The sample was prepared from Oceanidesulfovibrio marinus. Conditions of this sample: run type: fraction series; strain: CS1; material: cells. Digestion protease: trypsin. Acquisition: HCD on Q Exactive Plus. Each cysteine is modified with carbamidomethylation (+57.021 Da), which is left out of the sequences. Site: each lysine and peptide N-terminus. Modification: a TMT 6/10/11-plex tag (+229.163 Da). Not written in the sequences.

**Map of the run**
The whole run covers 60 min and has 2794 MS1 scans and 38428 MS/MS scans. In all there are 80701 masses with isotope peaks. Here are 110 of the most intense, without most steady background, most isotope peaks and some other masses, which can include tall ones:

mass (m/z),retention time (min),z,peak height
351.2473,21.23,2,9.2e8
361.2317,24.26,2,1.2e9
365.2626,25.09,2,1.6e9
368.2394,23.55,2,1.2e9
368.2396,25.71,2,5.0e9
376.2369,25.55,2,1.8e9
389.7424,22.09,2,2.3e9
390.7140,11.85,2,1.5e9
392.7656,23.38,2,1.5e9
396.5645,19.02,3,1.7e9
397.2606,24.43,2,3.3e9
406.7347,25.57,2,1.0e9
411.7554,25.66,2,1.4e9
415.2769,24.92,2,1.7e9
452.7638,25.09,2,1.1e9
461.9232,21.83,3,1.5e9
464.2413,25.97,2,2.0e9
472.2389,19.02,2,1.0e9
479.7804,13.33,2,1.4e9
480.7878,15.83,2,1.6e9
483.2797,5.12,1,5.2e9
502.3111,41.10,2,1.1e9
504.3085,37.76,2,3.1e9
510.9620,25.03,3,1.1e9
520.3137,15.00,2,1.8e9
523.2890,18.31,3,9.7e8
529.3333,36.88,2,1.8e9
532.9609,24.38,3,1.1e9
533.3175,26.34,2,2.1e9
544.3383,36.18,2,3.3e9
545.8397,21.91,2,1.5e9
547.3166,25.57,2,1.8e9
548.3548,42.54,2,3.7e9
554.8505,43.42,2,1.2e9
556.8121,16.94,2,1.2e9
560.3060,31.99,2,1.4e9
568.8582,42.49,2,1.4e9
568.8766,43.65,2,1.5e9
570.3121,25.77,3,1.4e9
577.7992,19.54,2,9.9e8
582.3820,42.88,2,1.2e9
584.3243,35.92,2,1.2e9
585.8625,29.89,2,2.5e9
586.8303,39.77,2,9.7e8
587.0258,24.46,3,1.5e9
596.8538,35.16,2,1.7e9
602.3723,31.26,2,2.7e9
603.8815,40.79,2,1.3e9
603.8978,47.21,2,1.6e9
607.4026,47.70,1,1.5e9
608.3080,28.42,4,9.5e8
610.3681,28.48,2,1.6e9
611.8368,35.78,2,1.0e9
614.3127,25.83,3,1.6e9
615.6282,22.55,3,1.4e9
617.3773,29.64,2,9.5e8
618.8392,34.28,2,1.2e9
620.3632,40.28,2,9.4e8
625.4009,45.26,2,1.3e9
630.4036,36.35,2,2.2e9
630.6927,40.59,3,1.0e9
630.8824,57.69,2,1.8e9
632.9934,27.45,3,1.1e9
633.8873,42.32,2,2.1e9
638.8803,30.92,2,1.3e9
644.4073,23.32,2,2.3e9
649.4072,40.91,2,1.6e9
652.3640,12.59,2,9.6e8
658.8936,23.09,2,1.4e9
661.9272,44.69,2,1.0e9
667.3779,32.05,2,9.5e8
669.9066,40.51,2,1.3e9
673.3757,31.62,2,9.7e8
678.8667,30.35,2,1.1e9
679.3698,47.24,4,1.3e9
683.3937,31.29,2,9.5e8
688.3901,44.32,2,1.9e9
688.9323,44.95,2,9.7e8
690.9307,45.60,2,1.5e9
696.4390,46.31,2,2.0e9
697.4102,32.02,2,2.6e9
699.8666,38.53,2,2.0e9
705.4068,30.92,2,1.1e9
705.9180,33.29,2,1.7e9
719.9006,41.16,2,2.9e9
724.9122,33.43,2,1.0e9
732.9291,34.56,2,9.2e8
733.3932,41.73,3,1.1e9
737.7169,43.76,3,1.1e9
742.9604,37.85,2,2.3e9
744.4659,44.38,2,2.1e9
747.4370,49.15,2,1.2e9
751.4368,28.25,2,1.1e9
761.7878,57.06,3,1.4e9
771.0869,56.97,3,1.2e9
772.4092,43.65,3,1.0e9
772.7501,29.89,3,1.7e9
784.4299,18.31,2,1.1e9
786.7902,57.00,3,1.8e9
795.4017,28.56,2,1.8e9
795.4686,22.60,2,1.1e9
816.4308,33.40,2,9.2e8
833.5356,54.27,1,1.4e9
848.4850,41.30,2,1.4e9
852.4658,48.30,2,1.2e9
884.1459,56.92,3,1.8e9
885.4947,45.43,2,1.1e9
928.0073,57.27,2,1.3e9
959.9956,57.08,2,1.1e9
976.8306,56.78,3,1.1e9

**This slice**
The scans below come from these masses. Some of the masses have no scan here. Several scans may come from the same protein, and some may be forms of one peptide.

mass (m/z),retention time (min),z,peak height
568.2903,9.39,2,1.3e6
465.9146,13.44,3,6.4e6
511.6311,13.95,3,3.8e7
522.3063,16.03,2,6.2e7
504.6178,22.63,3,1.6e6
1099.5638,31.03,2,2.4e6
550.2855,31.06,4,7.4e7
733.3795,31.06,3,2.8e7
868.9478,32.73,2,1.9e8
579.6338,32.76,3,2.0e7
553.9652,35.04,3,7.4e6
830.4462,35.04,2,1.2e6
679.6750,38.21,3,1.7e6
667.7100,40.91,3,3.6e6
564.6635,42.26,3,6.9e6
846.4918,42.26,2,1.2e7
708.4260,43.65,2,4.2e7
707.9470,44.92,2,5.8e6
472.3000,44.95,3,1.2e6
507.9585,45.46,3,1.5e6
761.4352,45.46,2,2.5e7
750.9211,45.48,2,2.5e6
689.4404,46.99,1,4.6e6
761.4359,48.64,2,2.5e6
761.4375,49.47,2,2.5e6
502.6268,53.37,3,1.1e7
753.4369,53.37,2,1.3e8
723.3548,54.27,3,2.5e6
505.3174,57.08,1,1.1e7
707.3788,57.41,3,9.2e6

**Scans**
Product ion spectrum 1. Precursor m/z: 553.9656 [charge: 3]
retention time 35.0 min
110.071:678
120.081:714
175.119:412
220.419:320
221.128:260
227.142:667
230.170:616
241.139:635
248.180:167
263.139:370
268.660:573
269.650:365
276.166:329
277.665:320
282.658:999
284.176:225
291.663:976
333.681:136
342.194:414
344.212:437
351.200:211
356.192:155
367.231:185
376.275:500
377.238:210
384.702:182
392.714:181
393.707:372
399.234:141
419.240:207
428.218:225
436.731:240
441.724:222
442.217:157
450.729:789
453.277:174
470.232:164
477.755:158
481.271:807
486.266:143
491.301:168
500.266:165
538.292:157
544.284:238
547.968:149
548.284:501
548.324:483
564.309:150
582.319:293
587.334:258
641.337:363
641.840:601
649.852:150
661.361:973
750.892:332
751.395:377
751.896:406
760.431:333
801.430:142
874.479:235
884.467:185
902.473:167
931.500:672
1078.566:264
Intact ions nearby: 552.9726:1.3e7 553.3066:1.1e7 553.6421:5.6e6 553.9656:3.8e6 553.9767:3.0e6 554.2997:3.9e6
Identified fragments: 110.071: immonium H, 120.081: immonium F, 230.170: whole tag, 241.139: b2^2, 263.139: y2, 282.658: b3-18^2, 291.663: b3^2, 344.212: b1, 356.192: b4-18^2, 384.702: b5-18^2, 393.707: b5^2, 399.234: internal-LER, 419.240: y3, 441.724: b6-18^2, 442.217: b6-17^2, 450.729: b6^2, 453.277: a2, 481.271: b2, 500.266: b7^2, 548.284: y4, 564.309: b3-18, 582.319: b3, 661.361: y5, 760.431: y6, 874.479: y7, 931.500: y8, 1078.566: y9
Suggested sequence: NHTFGNVLERPF - very strong, 99%

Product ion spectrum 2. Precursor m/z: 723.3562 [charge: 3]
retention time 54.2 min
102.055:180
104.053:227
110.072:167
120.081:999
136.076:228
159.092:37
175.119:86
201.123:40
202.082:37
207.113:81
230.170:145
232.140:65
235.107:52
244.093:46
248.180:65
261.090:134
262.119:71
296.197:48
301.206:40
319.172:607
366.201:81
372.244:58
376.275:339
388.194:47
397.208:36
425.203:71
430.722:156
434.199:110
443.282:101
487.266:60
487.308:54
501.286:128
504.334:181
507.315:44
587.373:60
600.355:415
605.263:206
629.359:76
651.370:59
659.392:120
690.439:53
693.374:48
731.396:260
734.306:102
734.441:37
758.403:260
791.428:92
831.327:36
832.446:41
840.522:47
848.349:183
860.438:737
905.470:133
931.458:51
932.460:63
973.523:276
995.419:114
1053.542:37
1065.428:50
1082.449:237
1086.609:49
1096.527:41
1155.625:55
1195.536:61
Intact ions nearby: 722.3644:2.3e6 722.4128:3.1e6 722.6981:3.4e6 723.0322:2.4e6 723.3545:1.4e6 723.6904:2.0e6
Identified fragments: 102.055: immonium E, 104.053: immonium M, 120.081: immonium F, 175.119: y1, 201.123: internal-LS, 207.113: internal-SF-28, 230.170: whole tag, 232.140: y2, 235.107: internal-SF, 244.093: internal-NE, 261.090: internal-ME, 262.119: internal-FN, 301.206: b1, 319.172: y3, 372.244: b2, 434.199: y4, 501.286: b3, 600.355: b4, 605.263: y6, 731.396: b5, 734.306: y7, 831.327: y8-17, 832.446: a6, 848.349: y8, 860.438: b6, 973.523: b7, 995.419: y9, 1065.428: y10-17, 1082.449: y10, 1086.609: b8, 1155.625: b9-18, 1195.536: y11
Suggested sequence: AAEVMELLSFNEGNN[Deamidated]SGR - very strong, 99%

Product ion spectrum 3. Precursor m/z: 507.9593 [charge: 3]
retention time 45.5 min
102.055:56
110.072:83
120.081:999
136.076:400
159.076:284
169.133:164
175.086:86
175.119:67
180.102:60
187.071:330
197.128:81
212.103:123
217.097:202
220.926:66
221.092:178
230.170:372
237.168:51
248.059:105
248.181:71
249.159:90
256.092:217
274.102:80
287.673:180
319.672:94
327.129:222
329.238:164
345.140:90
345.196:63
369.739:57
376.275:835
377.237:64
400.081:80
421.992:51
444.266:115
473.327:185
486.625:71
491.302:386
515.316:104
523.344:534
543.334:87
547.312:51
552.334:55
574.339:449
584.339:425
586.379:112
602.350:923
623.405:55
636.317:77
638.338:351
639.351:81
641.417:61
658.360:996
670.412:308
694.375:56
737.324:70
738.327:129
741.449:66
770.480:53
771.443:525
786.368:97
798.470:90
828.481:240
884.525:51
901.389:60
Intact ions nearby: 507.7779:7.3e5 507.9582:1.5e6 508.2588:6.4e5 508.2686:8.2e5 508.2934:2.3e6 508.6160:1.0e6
Identified fragments: 230.170: whole tag, 287.673: y3-64^2, 319.672: y3^2, 345.196: b1, 376.275: y1, 444.266: b2, 486.625: prec-64^3, 491.302: y2, 543.334: b3, 574.339: y3-64, 638.338: y3, 658.360: b4, 771.443: b5, 884.525: b6
Suggested sequence: DVVDLIM[Oxidation]DK - very strong, 99%

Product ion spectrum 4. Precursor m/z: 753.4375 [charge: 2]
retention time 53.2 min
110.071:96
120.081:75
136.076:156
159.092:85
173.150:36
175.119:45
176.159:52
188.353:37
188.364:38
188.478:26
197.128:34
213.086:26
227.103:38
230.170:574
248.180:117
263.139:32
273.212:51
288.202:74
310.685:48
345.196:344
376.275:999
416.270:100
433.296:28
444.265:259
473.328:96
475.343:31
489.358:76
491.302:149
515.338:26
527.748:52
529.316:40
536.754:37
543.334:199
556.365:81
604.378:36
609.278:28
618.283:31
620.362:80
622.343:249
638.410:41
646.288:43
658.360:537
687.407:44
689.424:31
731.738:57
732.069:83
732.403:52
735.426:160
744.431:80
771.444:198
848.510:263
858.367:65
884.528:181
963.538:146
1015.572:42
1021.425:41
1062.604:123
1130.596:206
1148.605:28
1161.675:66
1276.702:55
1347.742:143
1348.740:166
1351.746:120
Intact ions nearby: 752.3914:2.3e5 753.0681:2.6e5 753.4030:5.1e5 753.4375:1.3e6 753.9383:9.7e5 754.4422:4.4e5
Against scan 3, this peptide measures about 16.00 Da lighter. Shared peaks include that scan's b1, b2, b3, b4, b5, b6, y1 and y2. Moved by the same mass: scan 3's y3 to 622.343.
Identified fragments: 230.170: whole tag, 345.196: b1, 376.275: y1, 416.270: a2, 444.265: b2, 491.302: y2, 515.338: a3, 543.334: b3, 622.343: y3, 658.360: b4, 735.426: y4, 744.431: prec-18^2, 771.444: b5, 848.510: y5, 884.528: b6, 963.538: y6, 1015.572: b7, 1062.604: y7, 1130.596: b8, 1161.675: y8
Suggested sequence: DVVDLIMDK - very strong, 99%

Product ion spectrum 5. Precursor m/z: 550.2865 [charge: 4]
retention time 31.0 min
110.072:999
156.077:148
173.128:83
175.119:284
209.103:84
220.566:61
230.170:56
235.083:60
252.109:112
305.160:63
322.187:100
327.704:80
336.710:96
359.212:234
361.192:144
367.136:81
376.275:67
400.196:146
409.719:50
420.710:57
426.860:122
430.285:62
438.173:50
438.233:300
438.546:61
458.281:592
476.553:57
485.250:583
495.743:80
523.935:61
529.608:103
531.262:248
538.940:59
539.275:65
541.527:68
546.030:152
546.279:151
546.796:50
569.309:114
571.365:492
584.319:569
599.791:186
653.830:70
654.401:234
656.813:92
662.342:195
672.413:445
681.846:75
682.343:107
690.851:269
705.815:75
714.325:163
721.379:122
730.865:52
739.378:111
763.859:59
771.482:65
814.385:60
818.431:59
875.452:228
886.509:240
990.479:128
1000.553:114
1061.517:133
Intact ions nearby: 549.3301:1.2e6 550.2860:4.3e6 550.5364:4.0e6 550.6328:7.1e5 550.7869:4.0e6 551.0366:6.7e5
Identified fragments: 110.072: immonium H, 175.119: y1, 209.103: internal-HA, 230.170: whole tag, 252.109: internal-NH, 305.160: y2-17, 322.187: y2, 359.212: b1, 361.192: y5^2, 367.136: internal-DNH, 400.196: y10^3, 409.719: y6^2, 430.285: a2, 438.173: internal-DNHA, 438.233: y7^2, 458.281: b2, 476.553: y12^3, 485.250: y3, 495.743: y8^2, 531.262: y9^2, 538.940: b13^3, 539.275: b13^3 13C, 546.030: prec-17^4, 546.279: prec-17^4 13C, 569.309: b8^2, 571.365: b3, 584.319: y4, 599.791: y10^2, 653.830: b10-17^2, 654.401: b4-18, 656.813: y11^2, 662.342: b10^2, 672.413: b4, 681.846: b11-18^2, 682.343: b11-17^2, 690.851: b11^2, 705.815: y12-17^2, 714.325: y12^2, 721.379: y5, 730.865: b12-17^2, 739.378: b12^2, 763.859: y13^2, 771.482: b5, 814.385: y14^2, 818.431: y6, 875.452: y7, 886.509: b6, 990.479: y8, 1000.553: b7, 1061.517: y9
Suggested sequence: EVLTVDNHADGPHVYFR - very strong, 99%

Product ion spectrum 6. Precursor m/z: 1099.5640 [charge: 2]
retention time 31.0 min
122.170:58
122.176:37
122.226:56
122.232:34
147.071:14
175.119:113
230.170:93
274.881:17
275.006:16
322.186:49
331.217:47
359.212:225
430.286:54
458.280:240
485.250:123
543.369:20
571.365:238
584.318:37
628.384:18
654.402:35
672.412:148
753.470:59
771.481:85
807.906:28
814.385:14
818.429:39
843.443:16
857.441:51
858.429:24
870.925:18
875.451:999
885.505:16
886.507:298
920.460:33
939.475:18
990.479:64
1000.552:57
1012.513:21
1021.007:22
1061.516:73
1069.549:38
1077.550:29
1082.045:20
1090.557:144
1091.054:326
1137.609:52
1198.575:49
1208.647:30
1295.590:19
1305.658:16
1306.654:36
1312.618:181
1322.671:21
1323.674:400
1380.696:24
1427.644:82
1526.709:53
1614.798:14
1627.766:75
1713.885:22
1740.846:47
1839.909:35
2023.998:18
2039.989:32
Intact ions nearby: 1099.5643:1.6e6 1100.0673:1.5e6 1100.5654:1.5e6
The same neutral mass as scan 5, in a different charge state and at about the same time. Recurring here: that scan's y2, y3, y4, y6, y7, y8, y9 and y14^2.
Identified fragments: 175.119: y1, 230.170: whole tag, 322.186: y2, 331.217: a1, 359.212: b1, 430.286: a2, 458.280: b2, 485.250: y3, 543.369: a3, 571.365: b3, 584.318: y4, 654.402: b4-18, 672.412: b4, 753.470: b5-18, 771.481: b5, 807.906: b13^2, 814.385: y14^2, 818.429: y6, 857.441: b14^2, 858.429: y7-17, 870.925: y15^2, 875.451: y7, 886.507: b6, 920.460: y16^2, 990.479: y8, 1000.552: b7, 1012.513: b16^2, 1061.516: y9, 1090.557: prec-18^2, 1091.054: prec-17^2, 1137.609: b8, 1198.575: y10, 1208.647: b9, 1295.590: y11-17, 1305.658: b10-18, 1306.654: b10-17, 1312.618: y11, 1323.674: b10, 1380.696: b11, 1427.644: y12, 1526.709: y13, 1614.798: b13, 1627.766: y14, 1713.885: b14, 1740.846: y15, 1839.909: y16, 2023.998: b16
Suggested sequence: EVLTVDNHADGPHVYFR - very strong, 99%

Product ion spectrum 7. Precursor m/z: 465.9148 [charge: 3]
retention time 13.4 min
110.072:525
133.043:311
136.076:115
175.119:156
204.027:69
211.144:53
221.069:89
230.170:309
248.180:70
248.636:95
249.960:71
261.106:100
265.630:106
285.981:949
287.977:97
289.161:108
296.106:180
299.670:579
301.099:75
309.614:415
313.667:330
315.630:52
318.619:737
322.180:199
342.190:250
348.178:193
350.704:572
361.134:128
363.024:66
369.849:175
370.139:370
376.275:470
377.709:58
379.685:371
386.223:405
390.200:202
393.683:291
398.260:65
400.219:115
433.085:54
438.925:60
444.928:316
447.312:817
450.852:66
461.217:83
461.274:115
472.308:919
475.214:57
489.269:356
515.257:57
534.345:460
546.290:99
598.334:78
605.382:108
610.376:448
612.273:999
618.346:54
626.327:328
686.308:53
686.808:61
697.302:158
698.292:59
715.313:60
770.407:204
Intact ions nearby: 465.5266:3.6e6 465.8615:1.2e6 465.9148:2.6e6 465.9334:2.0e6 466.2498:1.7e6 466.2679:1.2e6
Identified fragments: 110.072: immonium H, 133.043: immonium C(cam), 136.076: immonium Y, 230.170: whole tag, 313.667: b3^2, 376.275: y1, 390.200: b1, 393.683: b4^2, 447.312: y2, 461.274: a2, 475.214: b5^2, 489.269: b2, 598.334: a3, 610.376: y3, 626.327: b3, 770.407: y4
Suggested sequence: CVHCYAK - very strong, 99%

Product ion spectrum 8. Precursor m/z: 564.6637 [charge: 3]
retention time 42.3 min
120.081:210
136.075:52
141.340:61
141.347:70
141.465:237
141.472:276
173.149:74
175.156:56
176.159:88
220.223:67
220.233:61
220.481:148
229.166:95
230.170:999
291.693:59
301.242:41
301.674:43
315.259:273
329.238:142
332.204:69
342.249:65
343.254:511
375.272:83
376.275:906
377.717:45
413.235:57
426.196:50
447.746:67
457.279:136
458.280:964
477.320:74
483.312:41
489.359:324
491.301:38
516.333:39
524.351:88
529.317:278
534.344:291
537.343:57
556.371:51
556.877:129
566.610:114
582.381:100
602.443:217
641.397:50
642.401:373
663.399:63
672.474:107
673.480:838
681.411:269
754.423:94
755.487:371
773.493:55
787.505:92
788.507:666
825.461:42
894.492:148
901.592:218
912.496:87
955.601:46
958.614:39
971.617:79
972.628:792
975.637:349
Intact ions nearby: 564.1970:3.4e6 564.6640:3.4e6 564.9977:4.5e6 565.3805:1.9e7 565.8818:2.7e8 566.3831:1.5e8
Identified fragments: 120.081: immonium F, 230.170: whole tag, 301.242: a1, 329.238: b1, 332.204: y4-18^2, 376.275: y1, 426.196: internal-PGVGD, 477.320: y2, 483.312: b3, 516.333: y3-18, 534.344: y3, 582.381: b4, 663.399: y4-18, 681.411: y4, 754.423: b6, 825.461: b7, 894.492: b8-18, 912.496: b8
Suggested sequence: VPGVGDASVFGTK - very strong, 99%

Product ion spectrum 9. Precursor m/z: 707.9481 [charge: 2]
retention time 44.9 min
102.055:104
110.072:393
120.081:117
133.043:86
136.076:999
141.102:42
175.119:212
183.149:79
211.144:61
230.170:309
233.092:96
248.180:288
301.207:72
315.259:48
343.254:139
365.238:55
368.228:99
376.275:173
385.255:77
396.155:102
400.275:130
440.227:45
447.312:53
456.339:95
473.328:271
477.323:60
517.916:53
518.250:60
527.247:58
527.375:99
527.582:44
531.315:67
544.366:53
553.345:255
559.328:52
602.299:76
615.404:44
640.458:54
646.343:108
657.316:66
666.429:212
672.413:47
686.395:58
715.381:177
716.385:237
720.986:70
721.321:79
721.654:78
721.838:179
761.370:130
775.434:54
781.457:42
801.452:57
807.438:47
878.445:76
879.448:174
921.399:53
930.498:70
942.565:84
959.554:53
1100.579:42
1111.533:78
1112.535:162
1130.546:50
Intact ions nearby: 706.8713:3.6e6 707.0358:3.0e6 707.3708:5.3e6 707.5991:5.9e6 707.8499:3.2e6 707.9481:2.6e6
Identified fragments: 133.043: immonium C(cam), 230.170: whole tag, 315.259: a1, 343.254: b1, 376.275: y1, 456.339: b2, 473.328: y2, 527.375: b3, 544.366: y3, 615.404: y4, 640.458: b4, 775.434: y5, 942.565: b7, 959.554: y7
Suggested sequence: LLALCAAPK - very strong, 99%

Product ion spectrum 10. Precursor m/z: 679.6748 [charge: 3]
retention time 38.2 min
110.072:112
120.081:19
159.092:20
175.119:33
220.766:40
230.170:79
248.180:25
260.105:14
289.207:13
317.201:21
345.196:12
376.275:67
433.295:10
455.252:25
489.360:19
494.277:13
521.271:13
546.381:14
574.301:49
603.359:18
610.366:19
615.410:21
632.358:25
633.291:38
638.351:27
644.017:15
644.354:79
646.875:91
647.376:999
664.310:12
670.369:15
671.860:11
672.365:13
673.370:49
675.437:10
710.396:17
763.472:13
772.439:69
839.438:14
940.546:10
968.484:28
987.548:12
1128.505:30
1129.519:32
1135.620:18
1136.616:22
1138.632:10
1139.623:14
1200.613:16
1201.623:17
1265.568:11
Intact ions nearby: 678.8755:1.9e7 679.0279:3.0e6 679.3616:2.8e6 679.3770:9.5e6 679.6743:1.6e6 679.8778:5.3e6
Identified fragments: 110.072: immonium H, 120.081: immonium F, 175.119: y1, 230.170: whole tag, 455.252: b7^2, 574.301: b4, 633.291: y10^2, 664.310: b10^2, 673.370: b5, 710.396: y6, 772.439: b6, 839.438: y7, 968.484: y8, 1128.505: y9, 1265.568: y10
Suggested sequence: TAGDVVHCEEFAAFVR - very strong, 99%

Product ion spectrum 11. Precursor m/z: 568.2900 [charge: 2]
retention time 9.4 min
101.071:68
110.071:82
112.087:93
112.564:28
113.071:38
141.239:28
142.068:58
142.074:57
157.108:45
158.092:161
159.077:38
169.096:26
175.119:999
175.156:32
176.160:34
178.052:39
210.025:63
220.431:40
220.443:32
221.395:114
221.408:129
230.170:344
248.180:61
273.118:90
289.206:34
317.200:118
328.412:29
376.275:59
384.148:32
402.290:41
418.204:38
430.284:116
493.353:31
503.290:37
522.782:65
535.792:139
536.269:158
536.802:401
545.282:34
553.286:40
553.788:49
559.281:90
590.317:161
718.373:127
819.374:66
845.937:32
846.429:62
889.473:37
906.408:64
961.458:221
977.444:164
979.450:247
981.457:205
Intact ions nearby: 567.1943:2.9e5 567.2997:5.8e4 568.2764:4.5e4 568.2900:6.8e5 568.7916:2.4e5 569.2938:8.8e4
Identified fragments: 101.071: immonium Q, 112.087: immonium R-17, 157.108: y1-18, 158.092: y1-17, 175.119: y1, 230.170: whole tag, 273.118: y2-17, 289.206: a1, 317.200: b1, 402.290: a2, 418.204: y3, 430.284: b2, 559.281: prec-18^2, 590.317: b3, 718.373: b4, 819.374: y6, 846.429: b5, 961.458: b6
Suggested sequence: SLCQQDR - very strong, 98%

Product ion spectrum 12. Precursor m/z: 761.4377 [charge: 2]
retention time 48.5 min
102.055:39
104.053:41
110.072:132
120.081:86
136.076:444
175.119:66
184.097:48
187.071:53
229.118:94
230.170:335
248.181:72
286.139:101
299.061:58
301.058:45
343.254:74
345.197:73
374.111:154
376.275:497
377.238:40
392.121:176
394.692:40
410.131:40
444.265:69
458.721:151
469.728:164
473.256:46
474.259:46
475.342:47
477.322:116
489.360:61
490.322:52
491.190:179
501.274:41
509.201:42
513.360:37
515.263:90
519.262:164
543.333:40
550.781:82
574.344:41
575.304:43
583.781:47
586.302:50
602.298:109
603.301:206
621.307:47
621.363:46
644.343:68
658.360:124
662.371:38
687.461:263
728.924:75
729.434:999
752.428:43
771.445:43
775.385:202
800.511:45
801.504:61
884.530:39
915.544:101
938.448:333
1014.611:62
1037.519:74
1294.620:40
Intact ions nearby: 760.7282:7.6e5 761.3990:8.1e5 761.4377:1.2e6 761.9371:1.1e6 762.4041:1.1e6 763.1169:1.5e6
Same neutral mass as scan 3, at another charge, but 3 min later. The peaks in common include scan 3's b1, b2, b3, b4, b5, b6 and y1.
Identified fragments: 104.053: immonium M, 230.170: whole tag, 345.197: b1, 376.275: y1, 444.265: b2, 543.333: b3, 621.307: y3-17, 658.360: b4, 729.434: prec-64^2, 752.428: prec-18^2, 771.445: b5, 800.511: y5-64, 884.530: b6
Suggested sequence: DVVDLIM[Oxidation]DK - strong, 90%

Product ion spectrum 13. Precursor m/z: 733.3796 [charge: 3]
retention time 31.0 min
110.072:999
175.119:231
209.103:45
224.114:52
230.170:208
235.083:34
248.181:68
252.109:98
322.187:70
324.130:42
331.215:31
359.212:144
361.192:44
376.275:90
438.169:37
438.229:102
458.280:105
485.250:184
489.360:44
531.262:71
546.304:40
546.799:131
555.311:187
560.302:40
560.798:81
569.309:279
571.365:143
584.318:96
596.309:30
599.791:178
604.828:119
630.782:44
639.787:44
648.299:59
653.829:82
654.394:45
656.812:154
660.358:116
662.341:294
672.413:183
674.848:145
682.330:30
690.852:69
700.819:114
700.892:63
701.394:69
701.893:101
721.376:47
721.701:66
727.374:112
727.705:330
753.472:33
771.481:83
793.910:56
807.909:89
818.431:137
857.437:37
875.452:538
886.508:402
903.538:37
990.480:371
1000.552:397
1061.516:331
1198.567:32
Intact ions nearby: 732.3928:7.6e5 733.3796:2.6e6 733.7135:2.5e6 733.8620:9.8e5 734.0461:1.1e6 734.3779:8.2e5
Same neutral mass as scan 5, at another charge and at about the same time. Shared peaks include that scan's y6, y7, y7^2, y8, y9, y9^2, y10^2 and y11^2.
Identified fragments: 110.072: immonium H, 175.119: y1, 209.103: internal-HA, 224.114: internal-NH-28, 230.170: whole tag, 252.109: internal-NH, 322.187: y2, 324.130: internal-HAD, 331.215: a1, 359.212: b1, 361.192: y5^2, 438.229: y7^2, 458.280: b2, 485.250: y3, 531.262: y9^2, 560.302: b8-18^2, 560.798: b8-17^2, 569.309: b8^2, 571.365: b3, 584.318: y4, 596.309: b9-17^2, 599.791: y10^2, 604.828: b9^2, 648.299: y11-17^2, 653.829: b10-17^2, 656.812: y11^2, 662.341: b10^2, 672.413: b4, 690.852: b11^2, 721.376: y5, 727.374: prec-18^3, 727.705: prec-17^3, 753.472: b5-18, 771.481: b5, 807.909: b13^2, 818.431: y6, 857.437: b14^2, 875.452: y7, 886.508: b6, 990.480: y8, 1000.552: b7, 1061.516: y9, 1198.567: y10
Suggested sequence: EVLTVDNHADGPHVYFR - very strong, 99%

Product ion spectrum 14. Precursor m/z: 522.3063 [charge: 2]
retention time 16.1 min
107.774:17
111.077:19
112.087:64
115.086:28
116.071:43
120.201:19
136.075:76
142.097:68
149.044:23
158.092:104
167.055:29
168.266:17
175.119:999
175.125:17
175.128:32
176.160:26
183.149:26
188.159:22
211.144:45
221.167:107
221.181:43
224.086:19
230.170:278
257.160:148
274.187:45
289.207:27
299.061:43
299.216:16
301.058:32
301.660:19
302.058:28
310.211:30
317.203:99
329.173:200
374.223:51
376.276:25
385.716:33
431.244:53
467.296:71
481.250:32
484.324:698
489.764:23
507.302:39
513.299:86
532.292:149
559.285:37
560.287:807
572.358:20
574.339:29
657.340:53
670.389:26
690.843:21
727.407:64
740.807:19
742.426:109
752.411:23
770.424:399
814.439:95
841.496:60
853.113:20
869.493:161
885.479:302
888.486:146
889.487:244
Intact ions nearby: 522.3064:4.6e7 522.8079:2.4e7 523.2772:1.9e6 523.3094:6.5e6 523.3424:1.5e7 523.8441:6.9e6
Identified fragments: 112.087: immonium R-17, 158.092: y1-17, 175.119: y1, 183.149: internal-PL-28, 211.144: internal-PL, 230.170: whole tag, 257.160: y2-17, 274.187: y2, 289.207: a1, 310.211: internal-PLV, 317.203: b1, 374.223: b2, 431.244: b3, 467.296: y4-17, 484.324: y4, 513.299: prec-18^2, 532.292: a4, 560.287: b4, 657.340: b5, 670.389: y6, 727.407: y7, 742.426: a6, 752.411: b6-18, 770.424: b6, 841.496: a7, 869.493: b7
Suggested sequence: SGGEPLVR - very strong, 99%

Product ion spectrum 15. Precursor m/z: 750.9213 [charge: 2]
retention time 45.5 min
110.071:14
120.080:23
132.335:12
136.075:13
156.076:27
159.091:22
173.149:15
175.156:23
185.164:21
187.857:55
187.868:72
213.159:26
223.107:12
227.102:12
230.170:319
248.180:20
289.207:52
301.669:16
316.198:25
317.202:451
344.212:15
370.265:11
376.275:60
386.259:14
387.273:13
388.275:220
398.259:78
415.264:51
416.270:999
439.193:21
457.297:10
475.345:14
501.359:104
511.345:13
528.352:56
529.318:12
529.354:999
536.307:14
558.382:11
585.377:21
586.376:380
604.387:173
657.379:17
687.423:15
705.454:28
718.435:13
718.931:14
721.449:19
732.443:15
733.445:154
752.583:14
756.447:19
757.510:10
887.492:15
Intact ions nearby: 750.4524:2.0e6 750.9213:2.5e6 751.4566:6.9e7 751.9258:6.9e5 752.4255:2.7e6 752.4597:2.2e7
Identified fragments: 136.075: immonium Y, 230.170: whole tag, 344.212: b1, 376.275: y1, 457.297: b2, 536.307: y2
Suggested sequence: NLMTYLCK - very weak, 30%

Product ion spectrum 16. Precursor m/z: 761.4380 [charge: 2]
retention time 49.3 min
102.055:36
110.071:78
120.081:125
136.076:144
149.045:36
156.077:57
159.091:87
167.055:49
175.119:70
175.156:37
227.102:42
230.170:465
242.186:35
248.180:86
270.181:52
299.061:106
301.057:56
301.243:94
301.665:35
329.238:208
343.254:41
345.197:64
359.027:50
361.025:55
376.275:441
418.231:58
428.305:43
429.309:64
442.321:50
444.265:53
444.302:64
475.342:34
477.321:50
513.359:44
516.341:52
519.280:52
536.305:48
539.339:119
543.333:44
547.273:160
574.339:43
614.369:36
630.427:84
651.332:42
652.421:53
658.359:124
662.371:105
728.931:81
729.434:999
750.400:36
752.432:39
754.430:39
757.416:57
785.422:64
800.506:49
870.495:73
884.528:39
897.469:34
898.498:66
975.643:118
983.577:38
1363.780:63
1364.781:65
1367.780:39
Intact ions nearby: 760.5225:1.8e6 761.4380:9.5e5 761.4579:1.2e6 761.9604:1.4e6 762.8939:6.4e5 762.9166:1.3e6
Same precursor as scan 12. The peaks in common include that scan's b1, b2, b3, b4, b6 and y1.
Identified fragments: 230.170: whole tag, 345.197: b1, 376.275: y1, 444.265: b2, 543.333: b3, 574.339: y3-64, 658.359: b4, 729.434: prec-64^2, 752.432: prec-18^2, 800.506: y5-64, 884.528: b6
Suggested sequence: DVVDLIM[Oxidation]DK - strong, 90%
Looks chimeric with: GMEPLLIYK [z=2] - 418.231: b2, 539.339: y2, 547.273: b3, 652.421: y3, 870.495: b6, 975.643: y6, 983.577: b7

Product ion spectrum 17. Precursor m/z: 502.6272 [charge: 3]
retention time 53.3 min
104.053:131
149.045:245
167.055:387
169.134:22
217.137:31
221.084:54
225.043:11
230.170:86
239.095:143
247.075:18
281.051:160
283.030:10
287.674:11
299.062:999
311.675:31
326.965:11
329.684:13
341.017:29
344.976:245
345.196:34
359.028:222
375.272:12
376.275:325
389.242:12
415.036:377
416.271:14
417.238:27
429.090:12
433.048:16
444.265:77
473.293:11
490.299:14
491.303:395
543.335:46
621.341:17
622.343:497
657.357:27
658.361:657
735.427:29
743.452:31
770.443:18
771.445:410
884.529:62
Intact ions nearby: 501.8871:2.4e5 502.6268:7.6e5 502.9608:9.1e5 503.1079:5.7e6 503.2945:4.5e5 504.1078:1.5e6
Same neutral mass as scan 4, at another charge and at about the same time. Recurring here: scan 4's b3, b4, b5, b6, y1, y2, y3 and y4.
Identified fragments: 104.053: immonium M, 230.170: whole tag, 247.075: internal-MD, 311.675: y3^2, 345.196: b1, 376.275: y1, 416.271: a2, 444.265: b2, 473.293: y2-18, 491.303: y2, 543.335: b3, 622.343: y3, 658.361: b4, 735.427: y4, 743.452: a5, 771.445: b5, 884.529: b6
Suggested sequence: DVVDLIMDK - very strong, 99%

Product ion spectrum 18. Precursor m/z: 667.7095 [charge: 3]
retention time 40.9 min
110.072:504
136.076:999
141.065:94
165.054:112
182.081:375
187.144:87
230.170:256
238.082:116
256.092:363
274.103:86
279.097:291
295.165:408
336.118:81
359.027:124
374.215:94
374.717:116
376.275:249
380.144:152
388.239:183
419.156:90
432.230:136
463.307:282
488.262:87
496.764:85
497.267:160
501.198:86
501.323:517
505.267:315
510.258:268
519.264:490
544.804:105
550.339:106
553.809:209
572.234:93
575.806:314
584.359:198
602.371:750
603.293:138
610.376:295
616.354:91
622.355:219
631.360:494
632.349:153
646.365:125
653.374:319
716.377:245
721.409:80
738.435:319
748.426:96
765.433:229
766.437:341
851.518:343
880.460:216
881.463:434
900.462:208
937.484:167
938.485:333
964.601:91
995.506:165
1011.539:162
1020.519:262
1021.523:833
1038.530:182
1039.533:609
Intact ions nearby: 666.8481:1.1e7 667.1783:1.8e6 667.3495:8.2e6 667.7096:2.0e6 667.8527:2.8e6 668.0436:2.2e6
Identified fragments: 110.072: immonium H, 230.170: whole tag, 376.275: y1, 432.230: b2, 463.307: y2, 510.258: b8-18^2, 519.264: b8^2, 575.806: b9^2, 603.293: b4, 610.376: y3, 632.349: b10^2, 716.377: b5, 721.409: y4-17, 738.435: y4, 748.426: y11-17^2, 851.518: y5, 900.462: b7, 964.601: y6
Suggested sequence: DSGNLPSHLLQFSK - very strong, 99%

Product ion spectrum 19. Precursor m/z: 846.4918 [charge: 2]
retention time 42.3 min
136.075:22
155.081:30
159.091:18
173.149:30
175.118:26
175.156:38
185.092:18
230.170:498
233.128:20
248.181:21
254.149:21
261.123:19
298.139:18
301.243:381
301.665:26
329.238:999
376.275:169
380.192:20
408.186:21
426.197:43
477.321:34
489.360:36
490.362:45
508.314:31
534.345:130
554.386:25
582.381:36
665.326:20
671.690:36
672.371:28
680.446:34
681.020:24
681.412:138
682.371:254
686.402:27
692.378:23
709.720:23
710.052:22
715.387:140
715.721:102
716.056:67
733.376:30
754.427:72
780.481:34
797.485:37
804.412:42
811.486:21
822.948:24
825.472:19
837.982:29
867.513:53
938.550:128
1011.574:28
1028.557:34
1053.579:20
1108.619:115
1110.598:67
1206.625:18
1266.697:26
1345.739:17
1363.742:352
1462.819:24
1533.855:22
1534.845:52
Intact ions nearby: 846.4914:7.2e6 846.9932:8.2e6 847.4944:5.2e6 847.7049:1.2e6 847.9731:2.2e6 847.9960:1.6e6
The same neutral mass as scan 8, at another charge and at about the same time. Recurring here: that scan's b1, b4, b6, b7, y1, y2, y3 and y4.
Identified fragments: 155.081: internal-PG, 230.170: whole tag, 254.149: internal-PGV, 301.243: a1, 329.238: b1, 376.275: y1, 426.197: internal-PGVGD, 477.321: y2, 534.345: y3, 554.386: a4, 582.381: b4, 681.412: y4, 682.371: y12^2, 754.427: b6, 780.481: y5, 825.472: b7, 837.982: prec-17^2, 867.513: y6, 938.550: y7, 1011.574: b9, 1053.579: y8, 1110.598: y9, 1266.697: y11, 1345.739: y12-18, 1363.742: y12
Suggested sequence: VPGVGDASVFGTK - very strong, 99%

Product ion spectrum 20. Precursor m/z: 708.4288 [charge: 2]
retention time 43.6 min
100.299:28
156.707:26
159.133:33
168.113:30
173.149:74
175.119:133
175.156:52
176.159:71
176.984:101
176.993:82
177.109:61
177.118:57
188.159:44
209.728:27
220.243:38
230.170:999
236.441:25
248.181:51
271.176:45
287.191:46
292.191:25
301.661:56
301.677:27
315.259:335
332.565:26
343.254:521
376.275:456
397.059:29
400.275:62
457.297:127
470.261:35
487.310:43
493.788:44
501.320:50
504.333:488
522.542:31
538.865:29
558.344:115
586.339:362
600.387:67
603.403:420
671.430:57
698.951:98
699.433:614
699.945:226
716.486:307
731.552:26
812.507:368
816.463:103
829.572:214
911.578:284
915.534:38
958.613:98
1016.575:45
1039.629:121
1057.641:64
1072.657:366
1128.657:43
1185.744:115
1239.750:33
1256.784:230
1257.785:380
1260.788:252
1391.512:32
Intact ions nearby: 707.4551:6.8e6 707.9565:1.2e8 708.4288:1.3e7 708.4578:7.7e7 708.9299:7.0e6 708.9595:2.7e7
Identified fragments: 175.119: y1, 230.170: whole tag, 271.176: y2-17, 287.191: b1, 400.275: b2, 501.320: b3, 600.387: b4, 816.463: b6, 915.534: b7, 1016.575: y10, 1128.657: b10
Suggested sequence: GLTVSEVAAAIR - strong, 90%
Looks chimeric with: INELLVQK [z=2] - 376.275: y1, 457.297: b2, 504.333: y2, 586.339: b3, 603.403: y3, 716.486: y4, 812.507: b5, 829.572: y5, 911.578: b6, 958.613: y6, 1039.629: b7, 1072.657: y7

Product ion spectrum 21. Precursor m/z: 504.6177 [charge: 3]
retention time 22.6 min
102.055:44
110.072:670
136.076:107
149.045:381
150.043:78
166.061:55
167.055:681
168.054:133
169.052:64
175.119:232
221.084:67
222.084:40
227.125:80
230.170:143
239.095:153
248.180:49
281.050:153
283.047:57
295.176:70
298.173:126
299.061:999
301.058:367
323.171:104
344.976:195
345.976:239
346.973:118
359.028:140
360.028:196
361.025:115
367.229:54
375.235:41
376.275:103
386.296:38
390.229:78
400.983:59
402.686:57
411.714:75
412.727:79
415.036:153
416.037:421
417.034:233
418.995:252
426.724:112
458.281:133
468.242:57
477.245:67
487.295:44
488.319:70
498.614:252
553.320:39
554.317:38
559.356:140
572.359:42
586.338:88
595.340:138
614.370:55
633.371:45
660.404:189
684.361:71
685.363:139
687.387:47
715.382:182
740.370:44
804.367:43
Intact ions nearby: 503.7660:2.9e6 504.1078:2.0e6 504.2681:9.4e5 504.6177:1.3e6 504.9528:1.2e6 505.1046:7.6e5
Identified fragments: 102.055: immonium E, 110.072: immonium H, 175.119: y1, 230.170: whole tag, 375.235: y3, 390.229: y7-18^2, 426.724: b5^2, 458.281: b2, 468.242: b6-18^2, 477.245: b6^2, 488.319: y4, 498.614: prec-18^3, 559.356: y5, 586.338: b3, 660.404: y6, 687.387: a4, 715.382: b4
Suggested sequence: LDQEHTALTVR - very strong, 99%

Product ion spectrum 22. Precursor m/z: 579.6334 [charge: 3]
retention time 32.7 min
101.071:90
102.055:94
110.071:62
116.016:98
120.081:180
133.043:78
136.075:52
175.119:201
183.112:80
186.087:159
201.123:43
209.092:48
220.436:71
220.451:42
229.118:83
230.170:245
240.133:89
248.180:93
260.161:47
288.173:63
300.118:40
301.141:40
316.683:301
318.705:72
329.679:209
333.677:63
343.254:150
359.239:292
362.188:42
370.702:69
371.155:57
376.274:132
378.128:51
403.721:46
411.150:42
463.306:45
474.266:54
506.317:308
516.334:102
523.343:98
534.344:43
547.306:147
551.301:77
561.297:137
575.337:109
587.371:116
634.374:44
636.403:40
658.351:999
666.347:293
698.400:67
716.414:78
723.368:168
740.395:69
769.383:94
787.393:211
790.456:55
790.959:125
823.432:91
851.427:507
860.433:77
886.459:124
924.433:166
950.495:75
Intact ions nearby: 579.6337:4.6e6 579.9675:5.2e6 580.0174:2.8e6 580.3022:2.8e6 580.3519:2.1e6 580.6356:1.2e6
Identified fragments: 101.071: immonium Q, 102.055: immonium E, 133.043: immonium C(cam), 136.075: immonium Y, 175.119: y1, 186.087: internal-GQ, 201.123: internal-VE-28, 229.118: internal-VE, 230.170: whole tag, 300.118: internal-PSD, 329.679: y6^2, 343.254: b1, 359.239: y3, 371.155: internal-PSDA, 474.266: y4, 506.317: b2, 561.297: y5, 658.351: y6, 666.347: b3, 723.368: b4, 769.383: y7-18, 787.393: y7, 823.432: a5, 851.427: b5, 886.459: y8, 950.495: b6
Suggested sequence: LYCGQVEPSDALR - very strong, 99%

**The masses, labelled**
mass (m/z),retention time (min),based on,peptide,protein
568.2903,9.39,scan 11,SLCQQDR,ATP-dependent RecD-like DNA helicase (A0A6P1ZDU4)
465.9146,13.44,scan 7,CVHCYAK,ahbC
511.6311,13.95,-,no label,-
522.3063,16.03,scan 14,SGGEPLVR,ahbC
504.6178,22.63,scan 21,LDQEHTALTVR,ATP-dependent RecD-like DNA helicase (A0A6P1ZDU4)
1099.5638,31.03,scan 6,EVLTVDNHADGPHVYFR,ahbC
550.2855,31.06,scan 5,EVLTVDNHADGPHVYFR,ahbC
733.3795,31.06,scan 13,EVLTVDNHADGPHVYFR,ahbC
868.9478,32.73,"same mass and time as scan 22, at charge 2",LYCGQVEPSDALR,ahbC
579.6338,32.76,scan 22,LYCGQVEPSDALR,ahbC
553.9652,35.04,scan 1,NHTFGNVLERPF,ahbC
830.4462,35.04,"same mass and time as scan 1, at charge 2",NHTFGNVLERPF,ahbC
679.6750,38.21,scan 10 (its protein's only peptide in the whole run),TAGDVVHCEEFAAFVR,FAD-binding FR-type domain-containing protein (A0ABX6NAA9) (rests on one peptide)
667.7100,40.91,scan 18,DSGNLPSHLLQFSK,ahbC
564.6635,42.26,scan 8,VPGVGDASVFGTK,Multidrug efflux RND transporter permease subunit (A0ABX6NG15)
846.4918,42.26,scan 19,VPGVGDASVFGTK,Multidrug efflux RND transporter permease subunit (A0ABX6NG15)
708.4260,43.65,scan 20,GLTVSEVAAAIR,Multidrug efflux RND transporter permease subunit (A0ABX6NG15)
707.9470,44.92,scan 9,LLALCAAPK,ATP-dependent RecD-like DNA helicase (A0A6P1ZDU4)
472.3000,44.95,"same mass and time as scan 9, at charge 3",LLALCAAPK,ATP-dependent RecD-like DNA helicase (A0A6P1ZDU4)
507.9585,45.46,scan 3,DVVDLIM[Oxidation]DK,ahbC
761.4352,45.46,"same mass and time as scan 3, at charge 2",DVVDLIM[Oxidation]DK,ahbC
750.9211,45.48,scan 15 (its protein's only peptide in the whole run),NLMTYLCK (only a guess),"N-acyl amino acid synthase FeeM catalytic core domain-containing protein (A0ABX6NBJ9), if the peptide is right (rests on one peptide)"
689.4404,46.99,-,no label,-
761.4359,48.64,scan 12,DVVDLIM[Oxidation]DK,ahbC
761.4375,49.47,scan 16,DVVDLIM[Oxidation]DK,ahbC
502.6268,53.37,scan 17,DVVDLIMDK,ahbC
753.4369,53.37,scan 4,DVVDLIMDK,ahbC
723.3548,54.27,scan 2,AAEVMELLSFNEGNN[Deamidated]SGR,ahbC
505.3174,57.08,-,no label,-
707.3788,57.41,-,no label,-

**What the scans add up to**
- Scans 1, 2, 3, 4, 5, 6, 7, 12, 13, 14, 16, 17, 18 and 22: 8 peptides of Pre-heme d1 synthase (ahbC, A0A6P1ZKS9). These scans cover residues 7-19, 23-36, 54-60, 93-100, 235-243, 255-271, 280-297 and 316-327 of its 395 residues.
- Scans 8, 19 and 20: 2 peptides of Multidrug efflux RND transporter permease subunit (E8L03_11760, A0ABX6NG15). These scans cover residues 169-181 and 198-209 of its 1055 residues.
- Scans 9, 11 and 21: 3 peptides of ATP-dependent RecD-like DNA helicase (DQK91_14530, A0A6P1ZDU4). These scans cover residues 279-285, 315-323 and 637-647 of its 746 residues.